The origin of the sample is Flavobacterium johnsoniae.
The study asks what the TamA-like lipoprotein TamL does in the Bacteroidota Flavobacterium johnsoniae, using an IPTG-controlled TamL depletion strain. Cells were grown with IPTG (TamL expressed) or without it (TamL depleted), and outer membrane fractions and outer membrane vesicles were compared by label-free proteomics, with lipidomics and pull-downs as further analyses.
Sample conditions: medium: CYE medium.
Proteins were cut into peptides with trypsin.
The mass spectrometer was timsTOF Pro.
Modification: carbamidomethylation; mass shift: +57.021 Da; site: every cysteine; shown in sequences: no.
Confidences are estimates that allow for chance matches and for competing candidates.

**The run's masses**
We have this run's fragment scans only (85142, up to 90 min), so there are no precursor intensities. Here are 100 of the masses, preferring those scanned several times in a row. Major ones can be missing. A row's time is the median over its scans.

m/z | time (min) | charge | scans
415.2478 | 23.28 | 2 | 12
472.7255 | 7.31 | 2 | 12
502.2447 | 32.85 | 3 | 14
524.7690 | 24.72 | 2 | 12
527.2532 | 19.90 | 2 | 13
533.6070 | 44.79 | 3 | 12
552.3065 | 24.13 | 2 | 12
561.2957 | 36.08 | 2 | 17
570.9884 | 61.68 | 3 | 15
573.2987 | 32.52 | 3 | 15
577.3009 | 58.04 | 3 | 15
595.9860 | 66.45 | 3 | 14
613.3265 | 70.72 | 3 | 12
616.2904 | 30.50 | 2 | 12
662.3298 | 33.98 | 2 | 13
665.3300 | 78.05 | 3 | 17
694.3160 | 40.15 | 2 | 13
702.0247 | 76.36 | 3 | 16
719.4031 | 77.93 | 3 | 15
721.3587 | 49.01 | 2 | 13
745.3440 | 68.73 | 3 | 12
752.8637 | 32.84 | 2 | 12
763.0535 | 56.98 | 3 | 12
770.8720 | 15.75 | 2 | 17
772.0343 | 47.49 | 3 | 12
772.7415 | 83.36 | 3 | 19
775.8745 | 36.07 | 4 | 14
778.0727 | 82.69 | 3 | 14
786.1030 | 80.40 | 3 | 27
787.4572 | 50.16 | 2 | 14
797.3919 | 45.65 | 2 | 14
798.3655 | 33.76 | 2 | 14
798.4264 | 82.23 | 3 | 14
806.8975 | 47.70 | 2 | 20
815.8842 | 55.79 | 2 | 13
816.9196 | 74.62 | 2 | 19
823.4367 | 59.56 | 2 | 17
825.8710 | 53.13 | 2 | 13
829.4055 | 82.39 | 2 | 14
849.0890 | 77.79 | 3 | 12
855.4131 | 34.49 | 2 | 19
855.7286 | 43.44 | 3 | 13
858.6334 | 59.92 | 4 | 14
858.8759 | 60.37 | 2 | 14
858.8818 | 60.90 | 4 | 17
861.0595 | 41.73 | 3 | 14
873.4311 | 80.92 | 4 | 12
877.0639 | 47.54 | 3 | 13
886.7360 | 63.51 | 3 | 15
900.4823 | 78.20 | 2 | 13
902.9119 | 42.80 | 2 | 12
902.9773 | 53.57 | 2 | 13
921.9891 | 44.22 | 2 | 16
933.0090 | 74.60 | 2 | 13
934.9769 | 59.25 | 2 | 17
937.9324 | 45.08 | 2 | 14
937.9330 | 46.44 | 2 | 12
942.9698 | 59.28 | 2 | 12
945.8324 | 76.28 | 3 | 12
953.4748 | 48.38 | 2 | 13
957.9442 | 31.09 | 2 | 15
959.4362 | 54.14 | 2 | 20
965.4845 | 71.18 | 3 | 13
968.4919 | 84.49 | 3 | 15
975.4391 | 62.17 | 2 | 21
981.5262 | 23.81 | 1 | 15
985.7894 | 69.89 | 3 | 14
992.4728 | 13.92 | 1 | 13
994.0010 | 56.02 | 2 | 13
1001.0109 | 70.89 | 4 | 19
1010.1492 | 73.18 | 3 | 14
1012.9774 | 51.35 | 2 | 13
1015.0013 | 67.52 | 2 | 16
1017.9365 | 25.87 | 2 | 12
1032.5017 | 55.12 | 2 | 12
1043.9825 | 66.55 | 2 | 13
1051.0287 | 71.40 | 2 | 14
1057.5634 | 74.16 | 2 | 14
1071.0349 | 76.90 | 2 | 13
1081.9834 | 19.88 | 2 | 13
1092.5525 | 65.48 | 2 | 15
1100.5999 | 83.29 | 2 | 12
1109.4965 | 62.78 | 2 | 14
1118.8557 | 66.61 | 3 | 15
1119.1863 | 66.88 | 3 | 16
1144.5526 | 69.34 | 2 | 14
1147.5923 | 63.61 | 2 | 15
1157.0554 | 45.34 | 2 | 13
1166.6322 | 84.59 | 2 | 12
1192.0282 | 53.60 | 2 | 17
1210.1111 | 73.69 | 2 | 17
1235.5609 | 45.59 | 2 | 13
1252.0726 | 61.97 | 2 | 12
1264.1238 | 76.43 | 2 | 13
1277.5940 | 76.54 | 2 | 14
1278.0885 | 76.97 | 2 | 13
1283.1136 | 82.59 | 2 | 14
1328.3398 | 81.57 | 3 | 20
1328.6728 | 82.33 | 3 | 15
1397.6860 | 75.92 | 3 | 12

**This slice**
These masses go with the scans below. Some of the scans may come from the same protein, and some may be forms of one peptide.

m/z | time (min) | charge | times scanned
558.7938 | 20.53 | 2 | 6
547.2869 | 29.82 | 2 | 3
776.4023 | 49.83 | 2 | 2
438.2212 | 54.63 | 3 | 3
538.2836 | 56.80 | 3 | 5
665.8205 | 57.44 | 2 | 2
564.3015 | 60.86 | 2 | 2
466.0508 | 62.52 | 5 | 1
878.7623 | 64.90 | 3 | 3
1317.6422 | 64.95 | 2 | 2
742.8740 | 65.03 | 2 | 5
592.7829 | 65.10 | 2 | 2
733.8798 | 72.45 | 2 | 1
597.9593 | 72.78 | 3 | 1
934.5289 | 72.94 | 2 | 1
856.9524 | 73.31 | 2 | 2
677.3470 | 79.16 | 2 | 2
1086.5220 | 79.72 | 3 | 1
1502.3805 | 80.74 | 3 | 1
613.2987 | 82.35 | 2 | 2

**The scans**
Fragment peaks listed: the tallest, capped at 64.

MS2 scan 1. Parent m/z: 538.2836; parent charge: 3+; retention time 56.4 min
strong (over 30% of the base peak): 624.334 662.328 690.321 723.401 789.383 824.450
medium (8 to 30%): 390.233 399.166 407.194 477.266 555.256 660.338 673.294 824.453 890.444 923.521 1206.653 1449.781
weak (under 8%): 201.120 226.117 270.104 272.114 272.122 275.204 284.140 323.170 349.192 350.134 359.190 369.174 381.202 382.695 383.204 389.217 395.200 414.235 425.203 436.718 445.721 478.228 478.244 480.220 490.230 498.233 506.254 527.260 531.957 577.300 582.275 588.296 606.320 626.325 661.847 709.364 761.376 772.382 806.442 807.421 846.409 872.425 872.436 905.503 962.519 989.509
What each peak is:
624.334 y5
824.450 y7
662.328 a5
723.401 y6
690.321 b5
789.383 b6
477.266 y4
890.444 b7
923.521 y8
1206.653 y10
390.233 y3
407.194 b3
399.166 internal DPW
1449.781 y12
673.294 b5-NH3
872.425 b7-H2O
275.204 y2
527.260 internal KDPW
989.509 b8
436.718 b7-H2O++
284.140 internal PW
445.721 b7++
606.320 y5-H2O
807.421 y7-NH3
395.200 b6++
350.134 internal FSD
498.233 internal DPWV
806.442 y7-H2O
478.228 internal FSDK
905.503 y8-H2O
Candidate: YKDPWVTVFSDKK (99%)

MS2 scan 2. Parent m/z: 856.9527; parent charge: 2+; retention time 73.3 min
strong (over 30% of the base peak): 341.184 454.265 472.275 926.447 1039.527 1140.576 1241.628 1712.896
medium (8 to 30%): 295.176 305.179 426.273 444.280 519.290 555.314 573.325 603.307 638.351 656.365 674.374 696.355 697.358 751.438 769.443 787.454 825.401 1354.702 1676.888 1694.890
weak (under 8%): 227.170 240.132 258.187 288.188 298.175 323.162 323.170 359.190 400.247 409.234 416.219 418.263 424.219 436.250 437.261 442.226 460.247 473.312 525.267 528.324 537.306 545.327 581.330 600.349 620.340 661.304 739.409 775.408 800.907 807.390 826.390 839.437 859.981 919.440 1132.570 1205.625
What each peak is:
1712.896 p
1241.628 y11
926.447 y8
1140.576 y10
454.265 b5-H2O
1039.527 y9
472.275 b5
341.184 b4-H2O
656.365 b7-H2O
444.280 a5
825.401 y7
1354.702 y12
555.314 b6-H2O
305.179 y3
573.325 b6
674.374 b7
769.443 b8-H2O
696.355 y6
787.454 b8
359.190 b4
581.330 y5
545.327 a6
240.132 b3-H2O
807.390 y7-H2O
418.263 y4
1132.570 b11
Candidate: LGSTITTITEDYLSAK (99%)

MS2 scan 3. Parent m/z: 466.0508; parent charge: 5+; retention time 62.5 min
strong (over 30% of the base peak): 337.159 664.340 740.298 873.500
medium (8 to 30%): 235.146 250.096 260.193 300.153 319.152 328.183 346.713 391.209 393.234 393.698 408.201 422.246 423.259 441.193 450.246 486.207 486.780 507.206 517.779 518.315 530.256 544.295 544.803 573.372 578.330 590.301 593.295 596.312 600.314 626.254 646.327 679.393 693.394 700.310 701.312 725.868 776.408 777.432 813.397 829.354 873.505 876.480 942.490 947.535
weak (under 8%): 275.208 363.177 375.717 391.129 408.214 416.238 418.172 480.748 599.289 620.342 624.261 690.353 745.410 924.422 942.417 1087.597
What each peak is:
664.340 b6
337.159 b3
873.500 y7
573.372 y5
486.207 internal YHNA
600.314 y10-NH3++
507.206 internal YEDV
319.152 b3-H2O
450.246 b4
777.432 b7
876.480 b8
544.295 y9++
486.780 y8++
693.394 y6-NH3
947.535 b9
725.868 y12++
646.327 b6-H2O
275.208 y2
1087.597 y9
690.353 y11++
Candidate: AQHLVDIVAYEDVYHNAIKK (99%)

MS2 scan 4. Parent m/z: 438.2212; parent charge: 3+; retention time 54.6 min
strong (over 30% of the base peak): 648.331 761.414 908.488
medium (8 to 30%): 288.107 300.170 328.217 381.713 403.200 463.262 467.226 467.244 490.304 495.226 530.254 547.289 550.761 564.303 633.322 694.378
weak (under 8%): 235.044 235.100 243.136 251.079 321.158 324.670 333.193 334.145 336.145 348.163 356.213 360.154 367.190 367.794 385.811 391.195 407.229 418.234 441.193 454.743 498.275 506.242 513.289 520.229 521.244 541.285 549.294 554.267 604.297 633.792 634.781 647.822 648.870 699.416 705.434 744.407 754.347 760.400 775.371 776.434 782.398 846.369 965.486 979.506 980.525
What each peak is:
648.331 y5
908.488 y7
761.414 y6
547.289 y4
530.254 y4-NH3
979.506 y8
334.145 b3
418.234 y3
324.670 y5++
454.743 y7++
Candidate: ADFAFLTEDRK (99%)

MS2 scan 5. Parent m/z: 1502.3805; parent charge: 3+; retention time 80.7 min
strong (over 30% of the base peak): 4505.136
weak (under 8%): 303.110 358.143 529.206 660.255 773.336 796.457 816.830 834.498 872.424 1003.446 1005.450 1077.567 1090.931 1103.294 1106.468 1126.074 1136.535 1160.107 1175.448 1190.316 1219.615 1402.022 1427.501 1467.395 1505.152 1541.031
What each peak is: no ion series assigned
Candidate: none found

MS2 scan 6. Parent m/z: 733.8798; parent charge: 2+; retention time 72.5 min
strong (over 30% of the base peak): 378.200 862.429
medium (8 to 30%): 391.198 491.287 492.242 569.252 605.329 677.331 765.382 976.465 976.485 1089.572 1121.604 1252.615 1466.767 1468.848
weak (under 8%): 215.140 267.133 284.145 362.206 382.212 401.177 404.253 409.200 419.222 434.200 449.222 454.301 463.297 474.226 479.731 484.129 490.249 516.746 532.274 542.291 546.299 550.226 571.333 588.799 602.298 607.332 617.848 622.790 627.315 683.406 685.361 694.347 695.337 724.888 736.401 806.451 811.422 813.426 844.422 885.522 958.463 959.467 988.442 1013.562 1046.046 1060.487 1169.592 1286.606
What each peak is:
862.429 y8
378.200 b3
1252.615 y11
391.198 y3-H2O
605.329 b5
1089.572 y10
976.465 y9
765.382 y7
491.287 b4
844.422 y8-H2O
694.347 y6
215.140 b2
685.361 b6-NH3
813.426 b8-NH3
479.731 y9-H2O++
724.888 p-H2O++
958.463 y9-H2O
Candidate: TIYLNPAGDLDFK (99%)

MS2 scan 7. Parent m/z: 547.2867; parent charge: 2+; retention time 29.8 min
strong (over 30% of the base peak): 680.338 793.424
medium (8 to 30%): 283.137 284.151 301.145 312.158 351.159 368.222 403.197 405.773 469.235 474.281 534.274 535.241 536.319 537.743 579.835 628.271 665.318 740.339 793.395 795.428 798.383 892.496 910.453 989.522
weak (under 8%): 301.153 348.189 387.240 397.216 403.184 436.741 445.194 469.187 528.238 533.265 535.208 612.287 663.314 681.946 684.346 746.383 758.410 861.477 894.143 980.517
What each peak is:
680.338 y6
793.424 y7
892.496 y8
283.137 b3-H2O
301.153 b3
348.189 y3
397.216 y7++
663.314 y6-NH3
746.383 b7
533.265 y5
Candidate: NSVLFANSNK (99%)

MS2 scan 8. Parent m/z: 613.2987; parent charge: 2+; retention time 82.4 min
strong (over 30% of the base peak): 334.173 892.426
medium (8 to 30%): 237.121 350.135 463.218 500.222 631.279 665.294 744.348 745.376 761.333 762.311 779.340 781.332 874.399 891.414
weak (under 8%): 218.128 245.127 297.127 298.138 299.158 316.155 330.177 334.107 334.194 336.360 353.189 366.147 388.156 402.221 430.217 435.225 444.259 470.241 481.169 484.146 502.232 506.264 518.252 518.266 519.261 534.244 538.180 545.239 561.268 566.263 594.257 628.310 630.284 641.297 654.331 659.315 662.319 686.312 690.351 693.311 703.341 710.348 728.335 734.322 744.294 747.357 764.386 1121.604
What each peak is:
334.173 y3
892.426 b8
762.311 b7-NH3
350.135 b3
779.340 b7
463.218 b4
874.399 b8-H2O
761.333 b7-H2O
665.294 b6
237.121 y2
245.127 internal PF
435.225 a4
594.257 b5
566.263 a5
Candidate: FSDLMANLPFA (99%)

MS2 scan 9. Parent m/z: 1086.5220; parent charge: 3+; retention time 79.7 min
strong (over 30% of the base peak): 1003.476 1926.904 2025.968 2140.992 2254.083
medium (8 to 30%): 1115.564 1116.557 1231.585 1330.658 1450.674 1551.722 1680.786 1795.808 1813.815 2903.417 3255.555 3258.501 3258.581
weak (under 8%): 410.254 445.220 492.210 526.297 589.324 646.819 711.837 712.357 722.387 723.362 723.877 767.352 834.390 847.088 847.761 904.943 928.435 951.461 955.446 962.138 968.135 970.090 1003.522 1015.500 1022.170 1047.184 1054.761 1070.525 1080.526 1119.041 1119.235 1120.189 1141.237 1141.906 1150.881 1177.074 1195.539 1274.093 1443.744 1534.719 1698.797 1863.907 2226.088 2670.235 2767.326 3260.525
What each peak is: no ion series assigned
Candidate: not identified
Part of the spectrum fits: NQAIVWHDETQGATFDIVDIPADMVDEVK, charge 3, m/z 1086.19; its peaks: b5 526.297, y9 1003.476, y10 1116.557, y11 1231.585, y12 1330.658, y13 1443.744, b13 1450.674, b14 1551.722, b15 1698.797, b16 1813.815, b17 1926.904, b18 2025.968, b19 2140.992, b20 2254.083

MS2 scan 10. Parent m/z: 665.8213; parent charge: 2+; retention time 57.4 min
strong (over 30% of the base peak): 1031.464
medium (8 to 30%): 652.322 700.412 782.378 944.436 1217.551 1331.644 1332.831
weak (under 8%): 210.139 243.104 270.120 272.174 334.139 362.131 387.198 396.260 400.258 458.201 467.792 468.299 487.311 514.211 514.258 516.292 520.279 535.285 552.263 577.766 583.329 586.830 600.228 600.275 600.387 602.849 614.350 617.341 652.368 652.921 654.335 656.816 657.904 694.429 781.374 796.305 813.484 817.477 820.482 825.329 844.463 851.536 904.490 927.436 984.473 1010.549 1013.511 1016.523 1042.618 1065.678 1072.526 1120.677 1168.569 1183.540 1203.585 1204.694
What each peak is:
1031.464 y9
944.436 y8
652.322 y6
1217.551 y10
387.198 b3
781.374 y7
656.816 p-H2O++
272.174 a2
600.275 y10-H2O++
334.139 internal EGF
Candidate: LWSYETEGFAK (99%)

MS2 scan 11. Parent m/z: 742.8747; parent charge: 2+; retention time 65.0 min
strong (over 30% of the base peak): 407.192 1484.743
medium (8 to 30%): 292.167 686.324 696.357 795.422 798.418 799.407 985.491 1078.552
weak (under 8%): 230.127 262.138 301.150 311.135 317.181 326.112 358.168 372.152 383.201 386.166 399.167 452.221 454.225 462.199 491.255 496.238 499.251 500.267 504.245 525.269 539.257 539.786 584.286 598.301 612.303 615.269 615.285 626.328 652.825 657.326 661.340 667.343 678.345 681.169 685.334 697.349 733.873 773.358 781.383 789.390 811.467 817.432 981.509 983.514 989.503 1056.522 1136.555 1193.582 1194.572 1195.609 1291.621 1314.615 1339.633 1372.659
Against scan 1, the neutral mass is about 128.09 Da lighter. Shared peaks include that scan's b3, b6 and b8. Moved by the same mass: that scan's y3 to 262.138 (y2 here), y5 to 496.238 (y4 here), y7 to 696.357 (y6 here), y8 to 795.422 (y7 here), y10 to 1078.552 (y9 here).
What each peak is:
1484.743 p
407.192 b3
1078.552 y9
292.167 b2
696.357 y6
795.422 y7
1193.582 y10
539.786 y9++
399.167 internal DPW
661.340 y11++
496.238 y4
989.503 b8
1136.555 b9
491.255 y8++
733.873 p-H2O++
262.138 y2
612.303 b10++
981.509 y8
652.825 y11-NH3++
789.390 b6
678.345 y6-H2O
504.245 b4
Candidate: YKDPWVTVFSDK (99%)
Another precursor seems to contribute: IGEQAWIAYYNR, charge 2, m/z 742.37; its peaks: y3 452.221, b5 499.251, y4 615.285, y5 686.324, b7 798.418, y6 799.407, y7 985.491, y8 1056.522

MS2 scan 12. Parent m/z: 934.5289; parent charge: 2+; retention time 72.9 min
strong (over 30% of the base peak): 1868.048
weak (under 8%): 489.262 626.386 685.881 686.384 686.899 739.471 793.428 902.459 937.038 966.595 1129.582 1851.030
What each peak is:
1868.048 p
739.471 b7
626.386 b6
966.595 b10
489.262 y5
902.459 y9
686.384 y14++ iso1
1129.582 y12
685.881 y14++
Candidate: IGLVDKIGGLNDAIAEAAK (90%)

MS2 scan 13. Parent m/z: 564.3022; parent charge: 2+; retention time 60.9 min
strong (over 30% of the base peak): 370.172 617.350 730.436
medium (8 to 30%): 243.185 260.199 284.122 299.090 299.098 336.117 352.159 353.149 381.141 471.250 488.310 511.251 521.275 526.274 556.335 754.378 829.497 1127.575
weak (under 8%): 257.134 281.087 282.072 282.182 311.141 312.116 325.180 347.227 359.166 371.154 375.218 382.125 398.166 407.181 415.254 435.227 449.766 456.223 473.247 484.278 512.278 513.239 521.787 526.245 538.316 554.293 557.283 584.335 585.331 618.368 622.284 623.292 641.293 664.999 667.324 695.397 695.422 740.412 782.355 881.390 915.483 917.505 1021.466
What each peak is:
730.436 y6
370.172 a4
617.350 y5
260.199 y2
829.497 y7
299.098 b3
488.310 y4
381.141 b4-NH3
511.251 b5
284.122 internal DS[-18.0106]V
282.182 internal S[-18.0106]VI
449.766 y8++
398.166 b4
415.254 y7++
282.072 b3-NH3
375.218 y3
622.284 b6-H2O
281.087 b3-H2O
Candidate: NDS[-18.0106]VIELDLK (65%) / ND[-18.0106]SVIELDLK (25%)
The fragments leave the site open.

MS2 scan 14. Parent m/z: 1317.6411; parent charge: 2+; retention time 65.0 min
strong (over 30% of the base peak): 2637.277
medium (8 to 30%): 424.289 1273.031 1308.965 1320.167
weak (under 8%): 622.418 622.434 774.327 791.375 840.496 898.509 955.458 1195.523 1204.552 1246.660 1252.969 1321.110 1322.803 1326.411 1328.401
What each peak is:
424.289 b4
622.434 b6
840.496 b8
791.375 y7
1195.523 y23-NH3++
Candidate: VKPVVVSMGNYAASGGYYIACNADK (60%)

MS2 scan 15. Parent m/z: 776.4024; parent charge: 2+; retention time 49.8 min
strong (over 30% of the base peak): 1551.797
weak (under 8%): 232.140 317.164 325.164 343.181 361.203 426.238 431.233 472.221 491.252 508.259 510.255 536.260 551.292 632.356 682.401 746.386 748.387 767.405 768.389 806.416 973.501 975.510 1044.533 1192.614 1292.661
What each peak is:
1551.797 p
806.416 b7
1192.614 b11
508.259 b4
746.386 y7
767.405 p-H2O++
1292.661 y12
1044.533 y10
431.233 y4
343.181 b3-H2O
973.501 y9
232.140 y2
Candidate: KMTFAQVDSIAQGR (99%)

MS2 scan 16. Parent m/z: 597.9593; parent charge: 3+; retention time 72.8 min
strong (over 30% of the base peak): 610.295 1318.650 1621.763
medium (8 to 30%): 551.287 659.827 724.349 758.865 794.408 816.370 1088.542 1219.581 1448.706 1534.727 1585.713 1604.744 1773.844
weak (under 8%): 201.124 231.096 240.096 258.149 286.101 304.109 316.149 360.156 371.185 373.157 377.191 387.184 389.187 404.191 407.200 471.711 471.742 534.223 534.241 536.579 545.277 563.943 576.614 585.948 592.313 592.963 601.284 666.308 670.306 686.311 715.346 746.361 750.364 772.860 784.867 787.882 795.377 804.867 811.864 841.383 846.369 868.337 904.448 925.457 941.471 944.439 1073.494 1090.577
What each peak is:
1621.763 y13
610.295 y9++
1318.650 y10
1534.727 y12
1219.581 y9
659.827 y10++
794.408 y6
551.287 y4
1088.542 y8
1604.744 y13-NH3
724.349 y11++
758.865 b13++
941.471 y7
258.149 b3
201.124 internal LS
715.346 y11-H2O++
666.308 y5
686.311 b7-H2O
387.184 y3-NH3
601.284 y9-H2O++
389.187 y6-NH3++
316.149 internal SEV
Candidate: GLSSEVMFFKDFQEK (99%)

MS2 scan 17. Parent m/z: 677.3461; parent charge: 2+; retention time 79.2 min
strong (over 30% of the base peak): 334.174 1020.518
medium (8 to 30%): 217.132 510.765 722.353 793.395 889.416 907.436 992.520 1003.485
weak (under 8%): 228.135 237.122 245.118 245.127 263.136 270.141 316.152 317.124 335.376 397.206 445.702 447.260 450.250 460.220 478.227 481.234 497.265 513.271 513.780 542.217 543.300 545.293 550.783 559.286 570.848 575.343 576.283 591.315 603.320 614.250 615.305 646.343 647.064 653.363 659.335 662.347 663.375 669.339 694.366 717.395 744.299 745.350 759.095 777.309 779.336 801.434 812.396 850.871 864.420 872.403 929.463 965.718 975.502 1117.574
Relative to scan 8, the neutral mass is about 128.09 Da heavier. Recurring here: that scan's y2 and y3. Moved by the same mass: scan 8's b3 to 478.227 (b4 here), b4 to 591.315 (b5 here), b5 to 722.353 (b6 here), b6 to 793.395 (b7 here), b7 to 907.436 (b8 here).
What each peak is:
1020.518 b9
334.174 y3
907.436 b8
722.353 b6
889.416 b8-H2O
992.520 a9
510.765 b9++
793.395 b7
1003.485 b9-NH3
217.132 internal PF-CO
591.315 b5
245.127 internal PF
478.227 b4
559.286 b10++
237.122 y2
615.305 y6-NH3
397.206 b7++
447.260 y4
228.135 internal NL
445.702 b8-NH3++
1117.574 b10
316.152 internal SDL
550.783 b10-NH3++
460.220 b4-H2O
Candidate: KFSDLMANLPFA (99%)

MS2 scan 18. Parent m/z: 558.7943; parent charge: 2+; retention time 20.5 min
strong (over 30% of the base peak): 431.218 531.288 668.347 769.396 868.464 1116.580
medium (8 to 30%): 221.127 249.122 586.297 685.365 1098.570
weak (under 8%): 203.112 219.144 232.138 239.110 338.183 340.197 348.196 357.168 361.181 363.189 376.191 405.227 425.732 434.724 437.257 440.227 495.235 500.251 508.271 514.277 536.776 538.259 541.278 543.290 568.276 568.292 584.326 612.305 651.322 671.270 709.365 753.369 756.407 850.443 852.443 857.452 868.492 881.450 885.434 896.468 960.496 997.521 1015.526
What each peak is:
1116.580 p
769.396 y7
868.464 y8
668.347 y6
531.288 y5
249.122 b2
221.127 a2
586.297 b5
685.365 b6
338.183 internal VTH
508.271 y9++
232.138 y2
348.196 b3
885.434 b8
361.181 y3
568.292 b5-H2O
651.322 y6-NH3
997.521 y9-H2O
756.407 b7
857.452 a8
425.732 y8-H2O++
850.443 y8-H2O
376.191 y7-H2O++
1015.526 y9
Candidate: TFVTHVAEGR (99%)

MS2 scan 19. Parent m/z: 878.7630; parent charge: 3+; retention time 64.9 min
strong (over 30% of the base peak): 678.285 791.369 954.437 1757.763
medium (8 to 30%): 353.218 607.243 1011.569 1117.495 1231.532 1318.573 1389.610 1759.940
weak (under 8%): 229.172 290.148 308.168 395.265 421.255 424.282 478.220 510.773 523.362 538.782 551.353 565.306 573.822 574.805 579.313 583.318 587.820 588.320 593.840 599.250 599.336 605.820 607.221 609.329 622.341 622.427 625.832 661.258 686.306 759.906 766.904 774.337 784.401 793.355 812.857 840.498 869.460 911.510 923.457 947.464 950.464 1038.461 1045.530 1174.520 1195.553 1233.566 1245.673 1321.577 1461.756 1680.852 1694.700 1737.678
What each peak is:
678.285 y6
791.369 y7
954.437 y8
607.243 y5
1011.569 b10
1318.573 y12
1117.495 y9
1389.610 y13
1231.532 y11
588.320 b11++ iso1
587.820 b11++
622.427 b6
1174.520 y10
1680.852 b17
523.362 b5
1245.673 b12
840.498 b8
395.265 internal PVVV
661.258 y6-NH3
686.306 y13-H2O++
774.337 y7-NH3
579.313 b11-NH3++
1195.553 y23-NH3++
Candidate: VKPVVVSMGNYAASGGYYIACNADK (99%)

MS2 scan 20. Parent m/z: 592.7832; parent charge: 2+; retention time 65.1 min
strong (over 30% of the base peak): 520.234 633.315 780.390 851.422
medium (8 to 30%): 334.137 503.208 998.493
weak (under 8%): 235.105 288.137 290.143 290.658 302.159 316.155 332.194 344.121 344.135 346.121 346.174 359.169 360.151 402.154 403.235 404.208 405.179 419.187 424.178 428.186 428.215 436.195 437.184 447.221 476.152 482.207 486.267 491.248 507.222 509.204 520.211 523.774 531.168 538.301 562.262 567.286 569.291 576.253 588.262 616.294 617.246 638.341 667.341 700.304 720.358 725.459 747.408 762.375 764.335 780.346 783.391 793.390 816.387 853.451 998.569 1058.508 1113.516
Against scan 4, this peptide measures about 128.09 Da lighter. Recurring here: that scan's b3. Moved by the same mass: scan 4's y3 to 290.143 (y2 here), y5 to 520.234 (y4 here), y6 to 633.315 (y5 here), y7 to 780.390 (y6 here), y8 to 851.422 (y7 here).
What each peak is:
780.390 y6
633.315 y5
851.422 y7
520.234 y4
334.137 b3
998.493 y8
503.208 y4-NH3
405.179 b4
332.194 internal AFL
419.187 y3
346.121 internal TED
491.248 internal FLTE
290.143 y2
616.294 y5-NH3
1113.516 y9
402.154 y3-NH3
762.375 y6-H2O
Candidate: ADFAFLTEDR (99%)

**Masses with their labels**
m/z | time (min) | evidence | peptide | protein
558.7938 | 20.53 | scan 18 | TFVTHVAEGR | Protease-4 (A0A1M5G010)
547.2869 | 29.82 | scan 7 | NSVLFANSNK | UDP-N-acetylglucosamine diphosphorylase/glucosamine-1-phosphate N-acetyltransferase (A0A1M5KII4)
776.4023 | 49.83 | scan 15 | KMTFAQVDSIAQGR | Protease-4 (A0A1M5G010)
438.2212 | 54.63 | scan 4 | ADFAFLTEDRK | UDP-N-acetylglucosamine diphosphorylase/glucosamine-1-phosphate N-acetyltransferase (A0A1M5KII4)
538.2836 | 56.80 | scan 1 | YKDPWVTVFSDKK | Protease-4 (A0A1M5G010)
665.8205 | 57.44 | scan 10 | LWSYETEGFAK | UDP-N-acetylglucosamine diphosphorylase/glucosamine-1-phosphate N-acetyltransferase (A0A1M5KII4)
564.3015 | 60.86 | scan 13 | NDS[-18.0106]VIELDLK (site uncertain) | Protease-4 (A0A1M5G010)
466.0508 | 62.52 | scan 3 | AQHLVDIVAYEDVYHNAIKK | Protease-4 (A0A1M5G010)
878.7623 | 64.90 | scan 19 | VKPVVVSMGNYAASGGYYIACNADK | Protease-4 (A0A1M5G010)
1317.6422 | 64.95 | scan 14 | VKPVVVSMGNYAASGGYYIACNADK (uncertain) | Protease-4 (A0A1M5G010), if the peptide is right
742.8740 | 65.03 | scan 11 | YKDPWVTVFSDK | Protease-4 (A0A1M5G010)
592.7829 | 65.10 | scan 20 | ADFAFLTEDR | UDP-N-acetylglucosamine diphosphorylase/glucosamine-1-phosphate N-acetyltransferase (A0A1M5KII4)
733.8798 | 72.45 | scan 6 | TIYLNPAGDLDFK | Protease-4 (A0A1M5G010)
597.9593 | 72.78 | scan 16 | GLSSEVMFFKDFQEK | Protease-4 (A0A1M5G010)
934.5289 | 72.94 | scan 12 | IGLVDKIGGLNDAIAEAAK | Protease-4 (A0A1M5G010)
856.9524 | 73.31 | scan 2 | LGSTITTITEDYLSAK | UDP-N-acetylglucosamine diphosphorylase/glucosamine-1-phosphate N-acetyltransferase (A0A1M5KII4)
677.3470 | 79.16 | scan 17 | KFSDLMANLPFA | Protease-4 (A0A1M5G010)
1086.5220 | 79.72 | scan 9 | no label | -
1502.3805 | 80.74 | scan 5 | no label | -
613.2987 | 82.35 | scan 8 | FSDLMANLPFA | Protease-4 (A0A1M5G010)

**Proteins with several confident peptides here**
- Scans 1, 3, 6, 8, 11, 12, 13, 15, 16, 17, 18 and 19: 12 peptides of Protease-4 (SAMN05444388_101194, A0A1M5G010). These scans cover residues 42-51, 61-73, 147-174, 250-269, 371-395, 463-486, 496-514 and 532-543 of its 585 residues. Scan 14 may belong here too.
- Scans 2, 4, 7, 10 and 20: 5 peptides of UDP-N-acetylglucosamine diphosphorylase/glucosamine-1-phosphate N-acetyltransferase (SAMN05444388_10389, A0A1M5KII4). These scans cover residues 41-56, 142-152, 238-247 and 282-292 of its 391 residues.